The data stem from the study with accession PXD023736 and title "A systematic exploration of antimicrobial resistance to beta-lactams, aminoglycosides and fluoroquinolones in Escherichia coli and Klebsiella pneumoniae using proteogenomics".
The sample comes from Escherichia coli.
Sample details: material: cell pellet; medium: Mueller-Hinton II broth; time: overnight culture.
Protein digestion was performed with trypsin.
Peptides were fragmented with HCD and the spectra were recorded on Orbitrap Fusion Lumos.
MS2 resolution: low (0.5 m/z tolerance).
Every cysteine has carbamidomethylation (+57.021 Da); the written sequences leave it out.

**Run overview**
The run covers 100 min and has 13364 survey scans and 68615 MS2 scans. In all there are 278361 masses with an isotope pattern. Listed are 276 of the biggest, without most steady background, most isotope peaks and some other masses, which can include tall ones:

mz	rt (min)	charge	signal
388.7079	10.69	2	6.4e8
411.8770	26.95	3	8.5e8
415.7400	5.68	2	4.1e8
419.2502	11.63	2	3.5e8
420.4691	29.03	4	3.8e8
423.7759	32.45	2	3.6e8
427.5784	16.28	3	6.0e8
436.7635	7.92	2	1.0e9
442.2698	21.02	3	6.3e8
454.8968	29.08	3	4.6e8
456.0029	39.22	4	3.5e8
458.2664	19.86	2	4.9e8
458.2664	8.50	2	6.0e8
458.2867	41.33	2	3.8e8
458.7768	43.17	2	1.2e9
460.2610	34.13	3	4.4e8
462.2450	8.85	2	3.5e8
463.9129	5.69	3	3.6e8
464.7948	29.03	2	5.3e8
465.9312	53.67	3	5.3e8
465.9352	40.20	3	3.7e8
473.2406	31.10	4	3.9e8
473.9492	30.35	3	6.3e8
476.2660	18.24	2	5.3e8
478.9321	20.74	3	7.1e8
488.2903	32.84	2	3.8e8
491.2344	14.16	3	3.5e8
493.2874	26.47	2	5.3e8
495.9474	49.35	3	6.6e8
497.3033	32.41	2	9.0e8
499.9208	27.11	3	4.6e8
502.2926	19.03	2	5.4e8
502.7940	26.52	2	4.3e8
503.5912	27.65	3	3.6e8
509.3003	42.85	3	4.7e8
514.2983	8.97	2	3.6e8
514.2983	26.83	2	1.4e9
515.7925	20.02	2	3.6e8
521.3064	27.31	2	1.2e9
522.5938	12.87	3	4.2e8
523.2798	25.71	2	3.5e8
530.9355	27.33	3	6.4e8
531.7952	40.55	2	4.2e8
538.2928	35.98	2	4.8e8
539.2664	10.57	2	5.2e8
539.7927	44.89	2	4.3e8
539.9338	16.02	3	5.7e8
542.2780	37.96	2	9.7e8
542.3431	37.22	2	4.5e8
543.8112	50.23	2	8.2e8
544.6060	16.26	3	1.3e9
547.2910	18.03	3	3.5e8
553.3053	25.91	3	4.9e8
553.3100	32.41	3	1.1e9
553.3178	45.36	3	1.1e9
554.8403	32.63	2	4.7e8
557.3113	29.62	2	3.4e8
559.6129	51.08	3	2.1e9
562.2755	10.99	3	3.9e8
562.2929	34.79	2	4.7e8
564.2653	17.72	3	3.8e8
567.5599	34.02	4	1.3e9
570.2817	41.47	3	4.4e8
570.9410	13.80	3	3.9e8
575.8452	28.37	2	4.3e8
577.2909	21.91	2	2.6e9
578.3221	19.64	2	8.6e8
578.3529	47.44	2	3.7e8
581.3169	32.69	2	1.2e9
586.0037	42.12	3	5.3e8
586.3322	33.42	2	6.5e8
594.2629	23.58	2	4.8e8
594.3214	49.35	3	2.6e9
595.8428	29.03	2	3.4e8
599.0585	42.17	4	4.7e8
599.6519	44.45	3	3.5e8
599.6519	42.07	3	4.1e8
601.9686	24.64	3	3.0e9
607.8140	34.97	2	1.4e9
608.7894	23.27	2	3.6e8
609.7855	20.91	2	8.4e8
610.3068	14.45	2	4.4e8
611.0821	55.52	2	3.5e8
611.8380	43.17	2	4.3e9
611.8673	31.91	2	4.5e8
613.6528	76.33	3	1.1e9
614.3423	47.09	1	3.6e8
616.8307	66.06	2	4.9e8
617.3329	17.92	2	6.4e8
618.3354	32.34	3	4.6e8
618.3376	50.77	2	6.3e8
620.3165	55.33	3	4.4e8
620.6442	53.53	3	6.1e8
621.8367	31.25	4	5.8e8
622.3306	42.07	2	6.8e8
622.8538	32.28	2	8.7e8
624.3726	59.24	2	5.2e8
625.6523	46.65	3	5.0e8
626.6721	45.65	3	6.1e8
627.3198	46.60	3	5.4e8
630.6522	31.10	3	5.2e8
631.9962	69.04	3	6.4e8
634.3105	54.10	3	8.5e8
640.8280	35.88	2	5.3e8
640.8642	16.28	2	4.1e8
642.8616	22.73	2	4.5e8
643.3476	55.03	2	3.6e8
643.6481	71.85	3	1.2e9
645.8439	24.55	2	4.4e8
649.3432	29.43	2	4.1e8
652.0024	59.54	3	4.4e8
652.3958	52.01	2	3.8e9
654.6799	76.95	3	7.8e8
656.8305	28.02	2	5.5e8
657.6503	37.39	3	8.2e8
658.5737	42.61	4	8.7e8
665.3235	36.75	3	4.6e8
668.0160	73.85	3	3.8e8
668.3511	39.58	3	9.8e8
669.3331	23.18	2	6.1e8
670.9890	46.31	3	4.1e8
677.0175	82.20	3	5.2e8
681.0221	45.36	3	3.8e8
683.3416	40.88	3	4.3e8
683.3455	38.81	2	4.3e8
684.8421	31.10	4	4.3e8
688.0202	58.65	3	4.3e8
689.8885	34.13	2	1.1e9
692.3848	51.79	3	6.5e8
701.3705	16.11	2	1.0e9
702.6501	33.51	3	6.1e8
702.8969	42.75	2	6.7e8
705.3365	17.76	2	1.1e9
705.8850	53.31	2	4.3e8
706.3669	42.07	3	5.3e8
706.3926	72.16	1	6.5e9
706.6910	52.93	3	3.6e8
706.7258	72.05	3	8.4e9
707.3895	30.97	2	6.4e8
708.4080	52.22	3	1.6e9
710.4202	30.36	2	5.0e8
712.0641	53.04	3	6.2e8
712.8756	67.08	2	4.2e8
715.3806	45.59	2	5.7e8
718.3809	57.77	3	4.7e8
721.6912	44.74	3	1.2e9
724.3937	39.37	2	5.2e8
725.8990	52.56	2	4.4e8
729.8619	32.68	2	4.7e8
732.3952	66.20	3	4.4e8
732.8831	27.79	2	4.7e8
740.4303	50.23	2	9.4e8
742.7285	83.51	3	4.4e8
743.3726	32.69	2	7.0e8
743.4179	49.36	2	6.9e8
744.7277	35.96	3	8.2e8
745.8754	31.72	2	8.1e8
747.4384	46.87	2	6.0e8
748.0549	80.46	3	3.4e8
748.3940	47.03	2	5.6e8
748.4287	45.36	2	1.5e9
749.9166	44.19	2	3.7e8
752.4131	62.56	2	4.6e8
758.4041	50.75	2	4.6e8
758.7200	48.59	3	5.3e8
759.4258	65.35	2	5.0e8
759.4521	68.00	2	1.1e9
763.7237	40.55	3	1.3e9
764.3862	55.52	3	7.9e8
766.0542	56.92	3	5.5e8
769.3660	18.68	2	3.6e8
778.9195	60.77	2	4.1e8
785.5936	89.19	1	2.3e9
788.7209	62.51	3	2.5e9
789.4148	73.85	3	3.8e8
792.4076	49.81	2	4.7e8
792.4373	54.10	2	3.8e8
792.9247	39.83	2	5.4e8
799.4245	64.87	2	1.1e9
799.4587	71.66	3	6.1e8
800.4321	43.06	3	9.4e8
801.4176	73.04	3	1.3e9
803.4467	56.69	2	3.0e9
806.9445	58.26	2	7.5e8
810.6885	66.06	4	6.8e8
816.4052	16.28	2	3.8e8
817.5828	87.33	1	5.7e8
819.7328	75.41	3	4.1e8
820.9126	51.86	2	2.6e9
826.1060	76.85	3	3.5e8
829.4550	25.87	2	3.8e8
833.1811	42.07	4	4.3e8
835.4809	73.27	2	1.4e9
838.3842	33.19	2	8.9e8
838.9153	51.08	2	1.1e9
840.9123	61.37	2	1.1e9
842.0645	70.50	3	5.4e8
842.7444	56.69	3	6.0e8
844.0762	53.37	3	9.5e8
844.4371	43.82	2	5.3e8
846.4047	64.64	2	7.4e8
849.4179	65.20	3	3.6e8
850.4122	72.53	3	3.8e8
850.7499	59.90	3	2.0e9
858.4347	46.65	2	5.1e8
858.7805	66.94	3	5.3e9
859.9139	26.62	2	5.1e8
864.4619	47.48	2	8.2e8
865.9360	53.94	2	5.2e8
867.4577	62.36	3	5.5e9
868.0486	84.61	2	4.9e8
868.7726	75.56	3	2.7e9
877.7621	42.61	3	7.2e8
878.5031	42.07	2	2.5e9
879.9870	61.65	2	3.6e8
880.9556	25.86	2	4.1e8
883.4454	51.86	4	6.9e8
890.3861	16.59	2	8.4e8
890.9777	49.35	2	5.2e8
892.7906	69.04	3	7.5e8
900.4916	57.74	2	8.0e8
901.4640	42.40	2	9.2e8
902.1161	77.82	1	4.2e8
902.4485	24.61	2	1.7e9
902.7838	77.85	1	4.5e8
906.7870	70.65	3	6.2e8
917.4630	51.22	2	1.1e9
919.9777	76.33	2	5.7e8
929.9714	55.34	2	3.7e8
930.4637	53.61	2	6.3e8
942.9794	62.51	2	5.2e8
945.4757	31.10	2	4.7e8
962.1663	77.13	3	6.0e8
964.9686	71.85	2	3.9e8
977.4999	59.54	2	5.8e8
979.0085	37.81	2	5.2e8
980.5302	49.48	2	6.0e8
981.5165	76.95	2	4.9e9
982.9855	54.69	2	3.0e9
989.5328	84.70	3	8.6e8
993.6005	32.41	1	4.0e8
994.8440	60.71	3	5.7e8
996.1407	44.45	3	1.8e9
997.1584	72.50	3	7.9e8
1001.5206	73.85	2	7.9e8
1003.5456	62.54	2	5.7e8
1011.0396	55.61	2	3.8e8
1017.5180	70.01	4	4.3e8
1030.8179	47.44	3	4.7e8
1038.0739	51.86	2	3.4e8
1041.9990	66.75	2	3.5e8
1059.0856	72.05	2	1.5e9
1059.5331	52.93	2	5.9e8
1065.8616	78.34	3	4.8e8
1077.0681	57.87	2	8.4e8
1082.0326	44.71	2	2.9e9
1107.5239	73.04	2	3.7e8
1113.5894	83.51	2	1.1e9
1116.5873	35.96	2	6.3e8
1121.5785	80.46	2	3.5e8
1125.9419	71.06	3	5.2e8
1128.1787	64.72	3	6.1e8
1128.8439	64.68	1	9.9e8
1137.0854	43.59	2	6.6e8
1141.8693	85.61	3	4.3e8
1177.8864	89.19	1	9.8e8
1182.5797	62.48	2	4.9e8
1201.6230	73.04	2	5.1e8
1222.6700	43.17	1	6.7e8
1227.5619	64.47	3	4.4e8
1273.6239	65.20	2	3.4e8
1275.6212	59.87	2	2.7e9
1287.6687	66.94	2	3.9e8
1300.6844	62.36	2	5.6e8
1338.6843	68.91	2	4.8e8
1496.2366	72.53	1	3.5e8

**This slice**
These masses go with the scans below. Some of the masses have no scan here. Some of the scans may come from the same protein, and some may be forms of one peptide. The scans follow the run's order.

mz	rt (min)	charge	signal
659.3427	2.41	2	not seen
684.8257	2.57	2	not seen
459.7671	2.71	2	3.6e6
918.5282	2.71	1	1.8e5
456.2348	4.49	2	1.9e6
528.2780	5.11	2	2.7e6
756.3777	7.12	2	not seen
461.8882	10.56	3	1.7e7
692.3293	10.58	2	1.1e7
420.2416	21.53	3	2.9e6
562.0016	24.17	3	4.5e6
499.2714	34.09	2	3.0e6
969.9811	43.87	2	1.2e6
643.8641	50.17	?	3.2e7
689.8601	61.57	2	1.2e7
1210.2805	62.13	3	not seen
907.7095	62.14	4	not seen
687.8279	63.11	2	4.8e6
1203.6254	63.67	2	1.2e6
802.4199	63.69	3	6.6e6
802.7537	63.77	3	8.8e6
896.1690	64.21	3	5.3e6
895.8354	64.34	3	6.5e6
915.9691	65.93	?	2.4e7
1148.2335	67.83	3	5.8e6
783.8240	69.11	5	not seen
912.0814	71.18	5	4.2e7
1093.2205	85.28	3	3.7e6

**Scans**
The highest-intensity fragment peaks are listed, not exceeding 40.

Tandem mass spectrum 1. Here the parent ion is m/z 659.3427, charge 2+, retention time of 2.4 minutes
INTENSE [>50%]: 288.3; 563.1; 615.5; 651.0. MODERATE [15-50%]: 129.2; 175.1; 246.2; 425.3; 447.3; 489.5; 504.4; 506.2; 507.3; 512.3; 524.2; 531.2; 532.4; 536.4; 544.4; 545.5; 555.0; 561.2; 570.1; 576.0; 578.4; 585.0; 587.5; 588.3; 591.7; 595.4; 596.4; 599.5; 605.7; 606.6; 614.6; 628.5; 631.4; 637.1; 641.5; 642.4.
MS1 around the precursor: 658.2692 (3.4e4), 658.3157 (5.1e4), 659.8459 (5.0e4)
Best candidate: REEEKTVAEAR
ID confidence: 0.90
Protein: Uncharacterized protein YcgB (ycgB, P29013)
What each peak is: 129.2 a(1) | 175.1 y(1) | 246.2 y(2) | 544.4 b(4) | 545.5 y(5)

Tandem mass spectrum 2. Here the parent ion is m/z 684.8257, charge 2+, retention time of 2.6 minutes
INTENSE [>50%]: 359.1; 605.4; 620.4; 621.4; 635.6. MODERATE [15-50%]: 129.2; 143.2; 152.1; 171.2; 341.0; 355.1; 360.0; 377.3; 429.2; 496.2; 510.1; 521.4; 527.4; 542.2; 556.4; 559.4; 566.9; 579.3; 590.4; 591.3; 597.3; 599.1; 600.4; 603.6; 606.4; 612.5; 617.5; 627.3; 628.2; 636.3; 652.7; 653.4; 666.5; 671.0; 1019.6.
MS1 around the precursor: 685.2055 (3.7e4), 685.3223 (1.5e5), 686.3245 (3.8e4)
Best candidate: ATIDSM[Oxidation]NKDTTR
ID confidence: 0.90
Protein: Uncharacterized protein YcgB (ycgB, P29013)
What each peak is: 377.3 y(3) | 542.2 y(9)^2 | 599.1 y(10)^2 | 620.4 y(5) | 621.4 y(5) isotope

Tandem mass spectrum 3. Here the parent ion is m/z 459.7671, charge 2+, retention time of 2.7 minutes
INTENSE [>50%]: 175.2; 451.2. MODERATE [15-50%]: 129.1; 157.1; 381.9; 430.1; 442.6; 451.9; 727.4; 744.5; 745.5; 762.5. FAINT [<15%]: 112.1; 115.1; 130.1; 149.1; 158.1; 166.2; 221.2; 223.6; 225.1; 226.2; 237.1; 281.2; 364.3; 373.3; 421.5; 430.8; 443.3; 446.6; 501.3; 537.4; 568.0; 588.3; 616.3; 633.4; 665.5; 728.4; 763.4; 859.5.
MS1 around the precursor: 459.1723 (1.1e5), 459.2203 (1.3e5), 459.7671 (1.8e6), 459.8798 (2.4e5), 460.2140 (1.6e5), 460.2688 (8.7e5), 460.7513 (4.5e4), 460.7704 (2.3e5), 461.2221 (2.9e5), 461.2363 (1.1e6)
Best candidate: RPQFSKR
ID confidence: 0.99
Protein: Small ribosomal subunit protein uS9 (rpsI, P0A7X5)
What each peak is: 129.1 a(1) | 157.1 y(1)-H2O | 175.2 y(1) | 237.1 b(2)-NH3 | 364.3 b(3)-H2O | 381.9 y(6)^2 | 451.2 p-H2O^2 | 501.3 a(4) | 537.4 y(4) | 588.3 a(5) | 616.3 b(5) | 665.5 y(5) | 727.4 b(6)-NH3 | 728.4 b(6)-NH3 isotope | 744.5 b(6) | 762.5 y(6) | 763.4 y(6) isotope

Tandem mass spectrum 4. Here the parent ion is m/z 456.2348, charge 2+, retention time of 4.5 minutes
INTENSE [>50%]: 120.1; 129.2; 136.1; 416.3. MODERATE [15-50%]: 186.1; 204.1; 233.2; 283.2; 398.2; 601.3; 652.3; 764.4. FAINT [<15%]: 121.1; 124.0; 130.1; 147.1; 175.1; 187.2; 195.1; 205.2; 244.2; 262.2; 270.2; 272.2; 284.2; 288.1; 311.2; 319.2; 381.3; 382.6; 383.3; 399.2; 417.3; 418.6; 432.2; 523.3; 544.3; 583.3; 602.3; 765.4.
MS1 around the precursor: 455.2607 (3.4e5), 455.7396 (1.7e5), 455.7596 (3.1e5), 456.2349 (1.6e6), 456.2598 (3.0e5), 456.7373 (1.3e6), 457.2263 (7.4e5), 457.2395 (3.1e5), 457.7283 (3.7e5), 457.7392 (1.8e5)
Best candidate: FYGKPDGK
ID confidence: 0.99
Protein: Periplasmic nitrate reductase (napA, Q8XE47)
What each peak is: 129.2 y(1)-H2O | 136.1 imm(Y) | 147.1 y(1) | 186.1 y(2)-H2O | 204.1 y(2) | 283.2 a(2) | 311.2 b(2) | 319.2 y(3) | 398.2 y(4)-H2O | 416.3 y(4) | 417.3 y(4) isotope | 544.3 y(5) | 583.3 y(6)-H2O | 601.3 y(6) | 602.3 y(6) isotope | 764.4 y(7) | 765.4 b(7)

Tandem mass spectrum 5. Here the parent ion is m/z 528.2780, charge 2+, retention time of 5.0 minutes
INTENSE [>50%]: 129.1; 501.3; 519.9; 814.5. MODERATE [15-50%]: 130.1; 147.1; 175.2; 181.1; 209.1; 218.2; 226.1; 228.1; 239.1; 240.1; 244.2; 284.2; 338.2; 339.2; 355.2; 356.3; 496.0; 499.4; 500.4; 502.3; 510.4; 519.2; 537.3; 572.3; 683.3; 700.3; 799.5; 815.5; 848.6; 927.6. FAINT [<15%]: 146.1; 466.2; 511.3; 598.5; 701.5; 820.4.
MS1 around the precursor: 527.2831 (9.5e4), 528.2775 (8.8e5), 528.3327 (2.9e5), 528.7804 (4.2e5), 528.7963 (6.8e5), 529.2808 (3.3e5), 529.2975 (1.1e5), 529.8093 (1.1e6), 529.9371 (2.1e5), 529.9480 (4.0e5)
Best candidate: QQVQAPGEAK
ID confidence: 0.99
Protein: Periplasmic nitrate reductase (napA, Q8XE47)
What each peak is: 129.1 y(1)-H2O | 147.1 y(1) | 218.2 y(2) | 239.1 b(2)-H2O | 240.1 b(2)-NH3 | 338.2 b(3)-H2O | 339.2 b(3)-NH3 | 356.3 b(3) | 466.2 b(4)-H2O | 501.3 y(5) | 502.3 y(5) isotope | 519.2 p-H2O^2 | 537.3 b(5)-H2O | 572.3 y(6) | 683.3 y(7)-NH3 | 700.3 y(7) | 799.5 y(8) | 820.4 b(8)-H2O | 927.6 y(9)

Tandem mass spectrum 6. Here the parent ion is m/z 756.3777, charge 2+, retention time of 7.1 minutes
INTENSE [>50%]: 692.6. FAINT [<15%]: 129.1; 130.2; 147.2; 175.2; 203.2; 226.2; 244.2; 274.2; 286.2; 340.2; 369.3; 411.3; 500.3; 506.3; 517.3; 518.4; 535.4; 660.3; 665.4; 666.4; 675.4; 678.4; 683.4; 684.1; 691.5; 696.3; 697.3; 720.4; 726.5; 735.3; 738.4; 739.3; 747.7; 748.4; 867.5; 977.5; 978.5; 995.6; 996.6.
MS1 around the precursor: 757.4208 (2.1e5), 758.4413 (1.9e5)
Best candidate: MAASRPYAETMRK
ID confidence: 0.99
Protein: ATP synthase gamma chain (atpG, P0ABA8)
What each peak is: 129.1 y(1)-H2O | 147.2 y(1) | 175.2 a(2) | 203.2 b(2) | 274.2 b(3) | 286.2 y(2)-NH3 | 500.3 b(5)-NH3 | 535.4 y(4) | 747.7 p-H2O^2 | 995.6 y(8) | 996.6 y(8) isotope

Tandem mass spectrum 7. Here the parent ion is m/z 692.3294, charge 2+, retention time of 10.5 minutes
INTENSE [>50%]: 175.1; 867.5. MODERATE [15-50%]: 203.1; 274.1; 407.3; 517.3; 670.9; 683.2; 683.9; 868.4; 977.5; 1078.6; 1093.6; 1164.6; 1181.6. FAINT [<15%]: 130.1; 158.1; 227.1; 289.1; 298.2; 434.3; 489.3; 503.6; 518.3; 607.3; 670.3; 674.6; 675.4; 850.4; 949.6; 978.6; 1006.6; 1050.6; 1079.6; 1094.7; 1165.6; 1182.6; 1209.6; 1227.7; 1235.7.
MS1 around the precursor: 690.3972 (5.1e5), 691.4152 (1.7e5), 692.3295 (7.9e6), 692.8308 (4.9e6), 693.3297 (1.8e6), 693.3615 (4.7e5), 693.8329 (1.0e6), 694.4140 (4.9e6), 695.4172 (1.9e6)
Against scan 6, the neutral mass is about 128.10 Da lighter. The peaks in common include that scan's b(2) and b(3). Shifted by that mass: that scan's y(4) to 407.3 (y(3) here), y(8) to 867.5 (y(7) here).
Best candidate: MAASRPYAETMR
ID confidence: 0.99
Protein: ATP synthase gamma chain (atpG, P0ABA8)
What each peak is: 158.1 y(1)-NH3 | 175.1 a(2) or y(1) | 203.1 b(2) | 274.1 b(3) | 289.1 y(2)-NH3 | 407.3 y(3) | 434.3 y(7)^2 | 489.3 a(5) | 517.3 b(5) | 607.3 y(5) | 683.2 p-H2O^2 | 850.4 y(7)-NH3 | 867.5 y(7) | 868.4 y(7) isotope | 977.5 b(9) | 978.6 b(9) isotope | 1006.6 y(8)-NH3 | 1050.6 a(10) | 1078.6 b(10) | 1079.6 b(10) isotope | 1093.6 y(9)-NH3 | 1094.7 y(9)-NH3 isotope | 1164.6 y(10)-NH3 | 1165.6 y(10)-NH3 isotope | 1181.6 y(10) | 1182.6 y(10) isotope | 1209.6 b(11) | 1235.7 y(11)-NH3

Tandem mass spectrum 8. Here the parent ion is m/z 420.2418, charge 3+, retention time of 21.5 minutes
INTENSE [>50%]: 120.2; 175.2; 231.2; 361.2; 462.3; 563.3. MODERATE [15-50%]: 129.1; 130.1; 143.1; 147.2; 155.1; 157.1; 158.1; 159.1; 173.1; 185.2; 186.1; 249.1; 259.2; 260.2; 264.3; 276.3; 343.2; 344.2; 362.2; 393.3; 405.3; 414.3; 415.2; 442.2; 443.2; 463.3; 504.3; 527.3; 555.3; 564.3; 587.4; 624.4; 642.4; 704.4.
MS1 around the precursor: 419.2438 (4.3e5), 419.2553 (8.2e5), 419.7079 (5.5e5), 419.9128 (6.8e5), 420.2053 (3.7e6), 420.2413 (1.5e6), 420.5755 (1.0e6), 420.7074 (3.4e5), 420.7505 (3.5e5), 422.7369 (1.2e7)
Best candidate: RGEVISIVETR
ID confidence: 0.99
Protein: Periplasmic nitrate reductase (napA, Q8XE47)
What each peak is: 129.1 a(1) | 157.1 y(1)-H2O | 158.1 y(1)-NH3 | 175.2 y(1) | 186.1 a(2) | 259.2 y(2)-NH3 | 276.3 y(2) | 343.2 b(3) | 405.3 y(3) | 442.2 b(4) | 443.2 b(4) isotope | 504.3 y(4) | 555.3 b(5) | 624.4 b(6)-H2O | 642.4 b(6) | 704.4 y(6)

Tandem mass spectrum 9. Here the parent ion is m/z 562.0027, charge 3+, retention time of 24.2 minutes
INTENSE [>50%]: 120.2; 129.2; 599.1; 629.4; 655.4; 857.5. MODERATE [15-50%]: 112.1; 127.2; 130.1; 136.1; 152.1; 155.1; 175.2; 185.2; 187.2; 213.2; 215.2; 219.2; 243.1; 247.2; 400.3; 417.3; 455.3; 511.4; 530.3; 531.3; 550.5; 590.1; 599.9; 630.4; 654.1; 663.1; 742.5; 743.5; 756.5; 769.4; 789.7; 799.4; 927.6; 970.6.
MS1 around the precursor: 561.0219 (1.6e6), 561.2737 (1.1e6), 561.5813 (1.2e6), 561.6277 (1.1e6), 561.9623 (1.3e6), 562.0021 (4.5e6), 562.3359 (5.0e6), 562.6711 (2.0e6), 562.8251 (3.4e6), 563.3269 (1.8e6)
Best candidate: VFIKPGN[Deamidated]GKIVINQR
ID confidence: 0.98
Protein: Small ribosomal subunit protein uS9 (rpsI, P0A7X5)
What each peak is: 120.2 imm(F) | 152.1 y(2)^2 | 175.2 y(1) | 219.2 a(2) | 247.2 b(2) | 400.3 y(3)-NH3 | 417.3 y(3) | 530.3 y(4) | 550.5 y(10)^2 | 599.1 y(11)^2 | 629.4 y(5) | 630.4 y(5) isotope | 663.1 y(12)^2 | 742.5 y(6) | 743.5 y(6) isotope | 927.6 y(8)

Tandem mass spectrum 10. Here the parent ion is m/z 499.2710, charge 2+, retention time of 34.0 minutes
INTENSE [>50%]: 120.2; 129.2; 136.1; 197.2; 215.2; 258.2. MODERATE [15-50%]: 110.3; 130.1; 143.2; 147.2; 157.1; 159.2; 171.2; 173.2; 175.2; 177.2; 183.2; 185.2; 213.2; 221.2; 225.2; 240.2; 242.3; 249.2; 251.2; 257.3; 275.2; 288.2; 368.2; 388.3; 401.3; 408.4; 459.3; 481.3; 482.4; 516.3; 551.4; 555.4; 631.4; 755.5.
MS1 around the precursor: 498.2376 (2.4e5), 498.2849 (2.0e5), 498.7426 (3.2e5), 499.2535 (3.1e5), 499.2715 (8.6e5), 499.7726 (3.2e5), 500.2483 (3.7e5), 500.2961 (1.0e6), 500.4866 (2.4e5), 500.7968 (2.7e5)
Best candidate: ELGFYLQK
ID confidence: 0.99
Protein: Periplasmic nitrate reductase (napA, Q8XE47)
What each peak is: 120.2 imm(F) | 129.2 y(1)-H2O | 136.1 imm(Y) | 147.2 y(1) | 215.2 a(2) | 225.2 b(2)-H2O | 257.3 y(2)-H2O | 258.2 y(2)-NH3 | 275.2 y(2) | 388.3 y(3) | 551.4 y(4) | 755.5 y(6)

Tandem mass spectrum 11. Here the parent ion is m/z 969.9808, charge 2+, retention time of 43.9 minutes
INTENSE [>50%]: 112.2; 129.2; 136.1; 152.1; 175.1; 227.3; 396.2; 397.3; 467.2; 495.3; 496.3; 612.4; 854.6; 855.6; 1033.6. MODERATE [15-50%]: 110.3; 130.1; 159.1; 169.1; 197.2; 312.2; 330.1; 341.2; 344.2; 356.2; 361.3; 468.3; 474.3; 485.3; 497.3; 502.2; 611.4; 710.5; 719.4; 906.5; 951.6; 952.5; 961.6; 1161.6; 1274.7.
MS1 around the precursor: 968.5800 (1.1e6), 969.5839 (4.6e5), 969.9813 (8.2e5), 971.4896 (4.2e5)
Best candidate: SREEYLQSQVNMLWR
ID confidence: 0.99
Protein: Uncharacterized protein YcgB (ycgB, P29013)
What each peak is: 136.1 imm(Y) | 159.1 imm(W) | 175.1 y(1) | 344.2 y(2)-NH3 | 356.2 b(3)-NH3 | 361.3 y(2) | 474.3 y(3) | 485.3 b(4)-NH3 | 502.2 b(4) | 710.5 y(11)-H2O^2 | 719.4 y(5) | 906.5 b(7) | 1033.6 y(8) | 1161.6 y(9) | 1274.7 y(10)

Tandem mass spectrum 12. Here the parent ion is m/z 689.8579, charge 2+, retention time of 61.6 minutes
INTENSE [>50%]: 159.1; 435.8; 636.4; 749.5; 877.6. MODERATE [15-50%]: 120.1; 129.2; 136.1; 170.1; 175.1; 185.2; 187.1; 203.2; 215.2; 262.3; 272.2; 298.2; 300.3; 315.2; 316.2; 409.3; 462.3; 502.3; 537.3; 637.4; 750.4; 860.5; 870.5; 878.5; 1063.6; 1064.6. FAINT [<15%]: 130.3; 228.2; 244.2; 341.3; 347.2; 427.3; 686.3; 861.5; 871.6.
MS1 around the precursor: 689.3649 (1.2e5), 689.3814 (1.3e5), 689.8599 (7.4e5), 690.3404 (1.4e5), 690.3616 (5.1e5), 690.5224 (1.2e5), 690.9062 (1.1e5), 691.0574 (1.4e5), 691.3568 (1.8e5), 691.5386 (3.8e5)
Best candidate: SDLWQLVQFSR
ID confidence: 0.99
Protein: Periplasmic nitrate reductase (napA, Q8XE47)
What each peak is: 120.1 imm(F) | 159.1 imm(W) | 175.1 a(2) or y(1) | 185.2 b(2)-H2O | 203.2 b(2) | 244.2 y(2)-H2O | 262.3 y(2) | 298.2 b(3)-H2O | 316.2 b(3) | 409.3 y(3) | 502.3 b(4) | 537.3 y(4) | 636.4 y(5) | 637.4 y(5) isotope | 749.5 y(6) | 750.4 y(6) isotope | 860.5 y(7)-NH3 | 861.5 y(7)-NH3 isotope | 877.6 y(7) | 878.5 y(7) isotope | 1063.6 y(8) | 1064.6 y(8) isotope

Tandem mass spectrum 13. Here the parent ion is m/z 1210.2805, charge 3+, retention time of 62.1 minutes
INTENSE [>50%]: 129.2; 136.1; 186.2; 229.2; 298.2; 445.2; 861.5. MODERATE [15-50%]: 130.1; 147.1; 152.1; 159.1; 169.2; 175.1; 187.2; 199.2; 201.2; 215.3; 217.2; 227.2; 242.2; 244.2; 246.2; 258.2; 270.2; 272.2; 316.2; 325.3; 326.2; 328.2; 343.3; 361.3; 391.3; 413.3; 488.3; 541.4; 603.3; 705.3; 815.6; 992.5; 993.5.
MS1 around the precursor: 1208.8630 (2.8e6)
Best candidate: unassigned

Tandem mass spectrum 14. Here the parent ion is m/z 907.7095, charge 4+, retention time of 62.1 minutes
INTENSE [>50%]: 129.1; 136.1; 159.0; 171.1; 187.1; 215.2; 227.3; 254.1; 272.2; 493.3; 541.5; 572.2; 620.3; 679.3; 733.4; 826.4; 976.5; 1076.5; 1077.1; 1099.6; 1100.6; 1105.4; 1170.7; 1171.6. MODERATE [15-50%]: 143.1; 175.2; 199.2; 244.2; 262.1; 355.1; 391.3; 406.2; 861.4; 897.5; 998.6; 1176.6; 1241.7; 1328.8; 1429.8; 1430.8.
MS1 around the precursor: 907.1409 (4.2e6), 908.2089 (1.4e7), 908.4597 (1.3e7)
Best candidate: GKTLYEVLYATPEVSKFPVSELAEDQLNDESR
ID confidence: 0.90
Protein: Periplasmic nitrate reductase (napA, Q8XE47)
What each peak is: 136.1 imm(Y) | 175.2 y(1) | 262.1 y(2) | 391.3 y(3) | 620.3 y(5) | 733.4 y(6) | 826.4 b(15)^2 | 861.4 y(7) | 976.5 y(8) | 1077.1 y(28)^3 | 1105.4 y(9) | 1176.6 y(10)

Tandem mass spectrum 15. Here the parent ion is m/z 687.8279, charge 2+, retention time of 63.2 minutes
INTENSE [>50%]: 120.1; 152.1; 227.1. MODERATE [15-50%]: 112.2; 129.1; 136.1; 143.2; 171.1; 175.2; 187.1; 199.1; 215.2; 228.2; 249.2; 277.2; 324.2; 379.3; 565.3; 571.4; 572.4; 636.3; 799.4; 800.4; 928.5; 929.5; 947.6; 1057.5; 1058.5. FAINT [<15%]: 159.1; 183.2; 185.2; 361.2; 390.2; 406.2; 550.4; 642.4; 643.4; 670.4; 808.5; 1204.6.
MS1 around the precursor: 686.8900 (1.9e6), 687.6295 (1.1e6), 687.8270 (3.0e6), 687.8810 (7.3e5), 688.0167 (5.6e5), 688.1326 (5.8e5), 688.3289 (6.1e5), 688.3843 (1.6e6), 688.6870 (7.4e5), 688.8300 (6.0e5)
Best candidate: GLFEEYAWFGR
ID confidence: 0.99
Protein: Periplasmic nitrate reductase (napA, Q8XE47)
What each peak is: 120.1 imm(F) | 136.1 imm(Y) | 143.2 a(2) | 159.1 imm(W) | 171.1 b(2) | 175.2 y(1) | 215.2 y(2)-NH3 | 361.2 y(3)-H2O | 379.3 y(3) | 565.3 y(4) | 636.3 y(5) | 799.4 y(6) | 800.4 y(6) isotope | 928.5 y(7) | 929.5 y(7) isotope | 1057.5 y(8) | 1058.5 y(8) isotope | 1204.6 y(9)

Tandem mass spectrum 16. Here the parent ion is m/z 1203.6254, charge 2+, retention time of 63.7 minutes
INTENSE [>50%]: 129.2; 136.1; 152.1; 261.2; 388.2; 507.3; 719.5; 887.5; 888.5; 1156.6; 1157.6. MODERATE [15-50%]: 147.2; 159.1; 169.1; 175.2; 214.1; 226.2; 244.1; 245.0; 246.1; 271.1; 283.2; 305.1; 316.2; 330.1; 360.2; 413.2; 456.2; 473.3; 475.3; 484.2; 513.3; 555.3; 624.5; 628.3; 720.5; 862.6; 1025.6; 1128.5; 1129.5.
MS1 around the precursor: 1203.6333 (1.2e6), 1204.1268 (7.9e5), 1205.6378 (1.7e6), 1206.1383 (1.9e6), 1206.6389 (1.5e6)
Best candidate: NRPPQGLVYMPFFDAAQLVNK as its M+1 isotope
ID confidence: 0.90
Protein: Periplasmic nitrate reductase (napA, Q8XE47)
What each peak is: 136.1 imm(Y) | 147.2 y(1) | 261.2 y(2) | 271.1 b(2) | 360.2 y(3) | 473.3 y(4) | 862.6 b(8) | 1025.6 b(9) | 1156.6 b(10) | 1157.6 b(10) isotope

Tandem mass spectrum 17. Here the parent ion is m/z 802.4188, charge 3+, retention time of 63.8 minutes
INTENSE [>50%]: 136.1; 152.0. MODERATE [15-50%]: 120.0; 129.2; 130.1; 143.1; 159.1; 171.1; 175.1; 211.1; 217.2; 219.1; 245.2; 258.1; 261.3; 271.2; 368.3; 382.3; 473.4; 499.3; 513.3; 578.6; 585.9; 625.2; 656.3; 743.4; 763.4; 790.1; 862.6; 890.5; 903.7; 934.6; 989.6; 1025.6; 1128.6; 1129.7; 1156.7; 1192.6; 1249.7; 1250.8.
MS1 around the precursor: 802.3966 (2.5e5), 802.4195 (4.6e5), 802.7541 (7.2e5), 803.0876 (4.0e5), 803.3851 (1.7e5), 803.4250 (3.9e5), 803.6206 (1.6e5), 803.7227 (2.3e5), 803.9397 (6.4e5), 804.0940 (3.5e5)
Best candidate: NRPPQGLVYMPFFDAAQLVNK
ID confidence: 0.99
Protein: Periplasmic nitrate reductase (napA, Q8XE47)
What each peak is: 120.0 imm(F) | 129.2 y(1)-H2O | 136.1 imm(Y) | 261.3 y(2) | 271.2 b(2) | 368.3 b(3) | 382.3 b(7)^2 | 473.4 y(4) | 513.3 b(9)^2 | 625.2 y(11)^2 | 743.4 y(7) | 763.4 b(7) | 862.6 b(8) | 1025.6 b(9) | 1156.7 b(10) | 1249.7 y(11) | 1250.8 y(11) isotope

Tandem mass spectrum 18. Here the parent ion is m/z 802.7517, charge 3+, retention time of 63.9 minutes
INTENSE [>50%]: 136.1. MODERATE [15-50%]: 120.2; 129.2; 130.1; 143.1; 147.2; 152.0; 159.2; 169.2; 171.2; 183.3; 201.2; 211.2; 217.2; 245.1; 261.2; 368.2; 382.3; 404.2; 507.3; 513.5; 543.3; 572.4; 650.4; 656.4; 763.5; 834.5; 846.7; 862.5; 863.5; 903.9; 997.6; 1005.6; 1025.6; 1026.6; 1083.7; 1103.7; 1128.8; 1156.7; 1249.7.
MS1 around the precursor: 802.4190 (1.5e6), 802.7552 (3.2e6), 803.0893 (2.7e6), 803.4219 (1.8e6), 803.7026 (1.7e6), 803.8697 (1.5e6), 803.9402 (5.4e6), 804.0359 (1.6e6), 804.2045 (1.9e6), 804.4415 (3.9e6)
Best candidate: NRPPQGLVYMPFFDAAQLVNK as its M+1 isotope
ID confidence: 0.98
Protein: Periplasmic nitrate reductase (napA, Q8XE47)
What each peak is: 120.2 imm(F) | 129.2 y(1)-H2O | 136.1 imm(Y) | 147.2 y(1) | 261.2 y(2) | 368.2 b(3) | 382.3 b(7)^2 | 513.5 b(9)^2 | 650.4 b(6) | 763.5 b(7) | 834.5 a(8) | 862.5 b(8) | 863.5 b(8) isotope | 997.6 a(9) | 1005.6 y(9) | 1025.6 b(9) | 1026.6 b(9) isotope | 1156.7 b(10) | 1249.7 y(11)

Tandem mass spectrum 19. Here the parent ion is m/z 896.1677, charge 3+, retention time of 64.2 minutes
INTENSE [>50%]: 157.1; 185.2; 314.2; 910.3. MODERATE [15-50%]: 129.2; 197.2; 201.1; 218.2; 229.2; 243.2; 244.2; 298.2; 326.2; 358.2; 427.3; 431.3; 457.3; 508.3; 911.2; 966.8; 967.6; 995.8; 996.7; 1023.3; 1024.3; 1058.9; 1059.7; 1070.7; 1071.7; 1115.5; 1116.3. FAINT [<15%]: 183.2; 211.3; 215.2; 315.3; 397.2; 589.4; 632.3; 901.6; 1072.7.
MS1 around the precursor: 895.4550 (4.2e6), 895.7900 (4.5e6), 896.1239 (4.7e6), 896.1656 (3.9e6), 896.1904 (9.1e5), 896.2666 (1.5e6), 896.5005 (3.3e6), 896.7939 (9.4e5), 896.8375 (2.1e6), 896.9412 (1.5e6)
Best candidate: unknown

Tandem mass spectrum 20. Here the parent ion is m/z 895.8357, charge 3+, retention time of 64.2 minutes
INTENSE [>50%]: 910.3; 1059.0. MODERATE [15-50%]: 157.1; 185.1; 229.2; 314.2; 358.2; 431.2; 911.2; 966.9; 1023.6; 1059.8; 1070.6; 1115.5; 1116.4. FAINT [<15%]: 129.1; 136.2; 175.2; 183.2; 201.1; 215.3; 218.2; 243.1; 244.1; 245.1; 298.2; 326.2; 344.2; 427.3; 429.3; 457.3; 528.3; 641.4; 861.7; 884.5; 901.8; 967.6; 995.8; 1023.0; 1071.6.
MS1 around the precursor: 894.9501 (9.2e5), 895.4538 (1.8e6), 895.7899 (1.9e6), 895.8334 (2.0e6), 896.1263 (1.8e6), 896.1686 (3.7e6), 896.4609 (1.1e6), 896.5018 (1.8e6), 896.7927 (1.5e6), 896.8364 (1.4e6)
Best candidate: LDEVIALLPGAERPTILPLAGDQQR
ID confidence: 0.99
Protein: ATP phosphoribosyltransferase (hisG, P60757)
What each peak is: 157.1 y(1)-H2O | 175.2 y(1) | 201.1 a(2) | 229.2 b(2) | 358.2 b(3) | 431.2 y(3) | 457.3 b(4) | 528.3 y(4)-H2O | 641.4 b(6) | 861.7 y(16)^2 | 884.5 y(8) | 901.8 b(17)^2 | 910.3 y(17)^2 | 966.9 y(18)^2 | 1023.0 y(19)^2 | 1059.0 y(20)^2 | 1070.6 b(21)^2 | 1115.5 y(21)^2

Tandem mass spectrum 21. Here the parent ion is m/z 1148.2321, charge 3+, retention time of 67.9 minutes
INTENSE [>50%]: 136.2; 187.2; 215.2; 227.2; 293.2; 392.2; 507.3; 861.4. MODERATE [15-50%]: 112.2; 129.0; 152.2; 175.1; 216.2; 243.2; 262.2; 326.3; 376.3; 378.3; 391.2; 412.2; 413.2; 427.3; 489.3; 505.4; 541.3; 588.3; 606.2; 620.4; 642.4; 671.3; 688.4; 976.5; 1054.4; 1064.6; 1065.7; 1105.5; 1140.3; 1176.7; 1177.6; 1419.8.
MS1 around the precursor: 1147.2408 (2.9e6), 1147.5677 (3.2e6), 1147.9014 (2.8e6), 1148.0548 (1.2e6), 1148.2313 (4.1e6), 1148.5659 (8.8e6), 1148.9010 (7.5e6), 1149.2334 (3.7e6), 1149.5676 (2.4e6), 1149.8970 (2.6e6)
Compared with scan 14, the neutral mass is about 185.13 Da lighter. The peaks in common include that scan's y(1), y(2), y(3), y(5), y(7), y(8), y(9) and y(10).
Best candidate: TLYEVLYATPEVSKFPVSELAEDQLNDESR
ID confidence: 0.90
Protein: Periplasmic nitrate reductase (napA, Q8XE47)
What each peak is: 136.2 imm(Y) | 175.1 y(1) | 187.2 a(2) | 215.2 b(2) | 262.2 y(2) | 378.3 b(3) | 391.2 y(3) | 489.3 b(4)-H2O or y(4)-NH3 | 507.3 b(4) | 588.3 b(5)-H2O | 606.2 b(5) | 620.4 y(5) | 861.4 y(7) | 976.5 y(8) | 1105.5 y(9) | 1176.7 y(10) | 1177.6 y(10) isotope

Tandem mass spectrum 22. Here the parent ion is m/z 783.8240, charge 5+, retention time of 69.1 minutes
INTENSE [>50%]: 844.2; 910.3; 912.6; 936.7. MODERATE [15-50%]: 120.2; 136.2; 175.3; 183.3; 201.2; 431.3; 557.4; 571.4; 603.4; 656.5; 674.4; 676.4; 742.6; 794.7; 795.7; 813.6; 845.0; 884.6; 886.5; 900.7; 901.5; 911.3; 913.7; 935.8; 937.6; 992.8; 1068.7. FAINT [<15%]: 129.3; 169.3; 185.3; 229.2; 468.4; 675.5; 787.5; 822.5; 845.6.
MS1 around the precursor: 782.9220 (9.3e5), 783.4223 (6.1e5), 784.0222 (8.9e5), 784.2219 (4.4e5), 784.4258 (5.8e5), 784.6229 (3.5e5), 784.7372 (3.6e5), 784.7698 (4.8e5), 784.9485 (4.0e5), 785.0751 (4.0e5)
Relative to scan 20, this peptide measures about 1229.60 Da heavier. Recurring here: scan 20's y(1), y(3), y(8) and y(17)^2.
Best candidate: YIMMHAPTERLDEVIALLPGAERPTILPLAGDQQR
ID confidence: 0.85
Protein: ATP phosphoribosyltransferase (hisG, P60757)
What each peak is: 136.2 imm(Y) | 175.3 y(1) | 431.3 y(3) | 603.4 y(5) | 656.5 y(6)-H2O | 674.4 y(6) | 675.5 y(6) isotope | 676.4 b(5) | 787.5 y(7) | 794.7 b(13)^2 | 844.2 b(14)^2 | 884.6 y(8) | 900.7 b(15)^2 | 910.3 y(17)^2 | 935.8 b(25)^3 or b(16)^2 | 992.8 b(17)^2

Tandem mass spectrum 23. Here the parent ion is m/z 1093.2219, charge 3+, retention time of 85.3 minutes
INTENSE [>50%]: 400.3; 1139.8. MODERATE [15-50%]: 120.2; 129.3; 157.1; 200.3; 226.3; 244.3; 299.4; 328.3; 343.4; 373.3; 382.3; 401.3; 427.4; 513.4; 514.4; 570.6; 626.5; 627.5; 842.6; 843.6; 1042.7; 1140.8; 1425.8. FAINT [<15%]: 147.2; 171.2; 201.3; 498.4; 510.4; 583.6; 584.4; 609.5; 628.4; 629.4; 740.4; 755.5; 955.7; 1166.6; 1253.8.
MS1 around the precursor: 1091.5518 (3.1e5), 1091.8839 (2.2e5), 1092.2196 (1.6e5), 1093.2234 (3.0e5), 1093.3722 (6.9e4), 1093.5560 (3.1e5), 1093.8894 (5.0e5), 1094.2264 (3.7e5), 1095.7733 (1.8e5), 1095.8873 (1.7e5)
Best candidate: GVSFFN[Deamidated]SVGGNVVAQVTGMGDNPSLSELIGPVK
ID confidence: 0.80
Also possible: GVSFFNSVGGN[Deamidated]VVAQVTGMGDNPSLSELIGPVK (0.10)
Protein: ATP synthase gamma chain (atpG, P0ABA8)
What each peak is, taking the likeliest candidate: 120.2 imm(F) | 129.3 a(2) or y(1)-H2O | 147.2 y(1) | 157.1 b(2) | 226.3 b(3)-H2O | 244.3 b(3) | 343.4 y(3) | 373.3 b(4)-H2O | 382.3 y(4)-H2O | 400.3 y(4) | 401.3 y(4) isotope | 513.4 y(5) | 570.6 y(11)^2 | 609.5 y(6)-NH3 | 626.5 y(6) | 740.4 b(7) | 755.5 y(7) | 842.6 y(8) | 843.6 y(8) isotope | 955.7 y(9) | 1042.7 y(10) | 1139.8 y(11) | 1140.8 y(11) isotope | 1166.6 b(12) | 1253.8 y(12) | 1425.8 y(14)

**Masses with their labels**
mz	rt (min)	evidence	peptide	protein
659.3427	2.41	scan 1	REEEKTVAEAR	ycgB
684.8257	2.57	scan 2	ATIDSM[Oxidation]NKDTTR	ycgB
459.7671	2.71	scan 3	RPQFSKR	rpsI
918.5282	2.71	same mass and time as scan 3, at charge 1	RPQFSKR	rpsI
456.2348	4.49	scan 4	FYGKPDGK	napA
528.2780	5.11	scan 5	QQVQAPGEAK	napA
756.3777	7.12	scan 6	MAASRPYAETMRK	atpG
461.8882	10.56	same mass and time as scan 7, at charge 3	MAASRPYAETMR	atpG
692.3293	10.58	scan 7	MAASRPYAETMR	atpG
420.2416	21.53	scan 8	RGEVISIVETR	napA
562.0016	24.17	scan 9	VFIKPGN[Deamidated]GKIVINQR	rpsI
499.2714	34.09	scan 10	ELGFYLQK	napA
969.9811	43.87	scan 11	SREEYLQSQVNMLWR	ycgB
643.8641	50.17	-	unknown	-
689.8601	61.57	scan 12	SDLWQLVQFSR	napA
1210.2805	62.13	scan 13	unknown	-
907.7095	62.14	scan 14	GKTLYEVLYATPEVSKFPVSELAEDQLNDESR	napA
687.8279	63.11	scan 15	GLFEEYAWFGR	napA
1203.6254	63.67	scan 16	NRPPQGLVYMPFFDAAQLVNK as its M+1 isotope	napA
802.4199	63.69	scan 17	NRPPQGLVYMPFFDAAQLVNK	napA
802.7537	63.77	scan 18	NRPPQGLVYMPFFDAAQLVNK as its M+1 isotope	napA
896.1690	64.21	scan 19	unknown	-
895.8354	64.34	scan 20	LDEVIALLPGAERPTILPLAGDQQR	hisG
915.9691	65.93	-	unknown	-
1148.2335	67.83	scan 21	TLYEVLYATPEVSKFPVSELAEDQLNDESR	napA
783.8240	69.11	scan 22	YIMMHAPTERLDEVIALLPGAERPTILPLAGDQQR	hisG
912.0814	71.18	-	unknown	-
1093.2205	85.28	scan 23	GVSFFN[Deamidated]SVGGNVVAQVTGMGDNPSLSELIGPVK (site uncertain)	atpG

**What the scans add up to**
- Scans 1, 2 and 11: 3 peptides of Uncharacterized protein YcgB (ycgB, P29013). These scans cover residues 2-13, 204-218 and 223-233 of its 510 residues.
- Scans 3 and 9: 2 peptides of Small ribosomal subunit protein uS9 (rpsI, P0A7X5). These scans cover residues 19-33 and 124-130 of its 130 residues.
- Scans 4, 5, 8, 10, 12, 14, 15, 16, 17, 18 and 21: 9 peptides of Periplasmic nitrate reductase (napA, Q8XE47). These scans cover residues 547-567, 588-638, 686-693, 770-780 and 783-803 of its 828 residues.
- Scans 6, 7 and 23: 3 peptides of ATP synthase gamma chain (atpG, P0ABA8). These scans cover residues 39-51 and 122-154 of its 287 residues.
- Scans 20 and 22: 2 peptides of ATP phosphoribosyltransferase (hisG, P60757). These scans cover residues 228-262 of its 299 residues.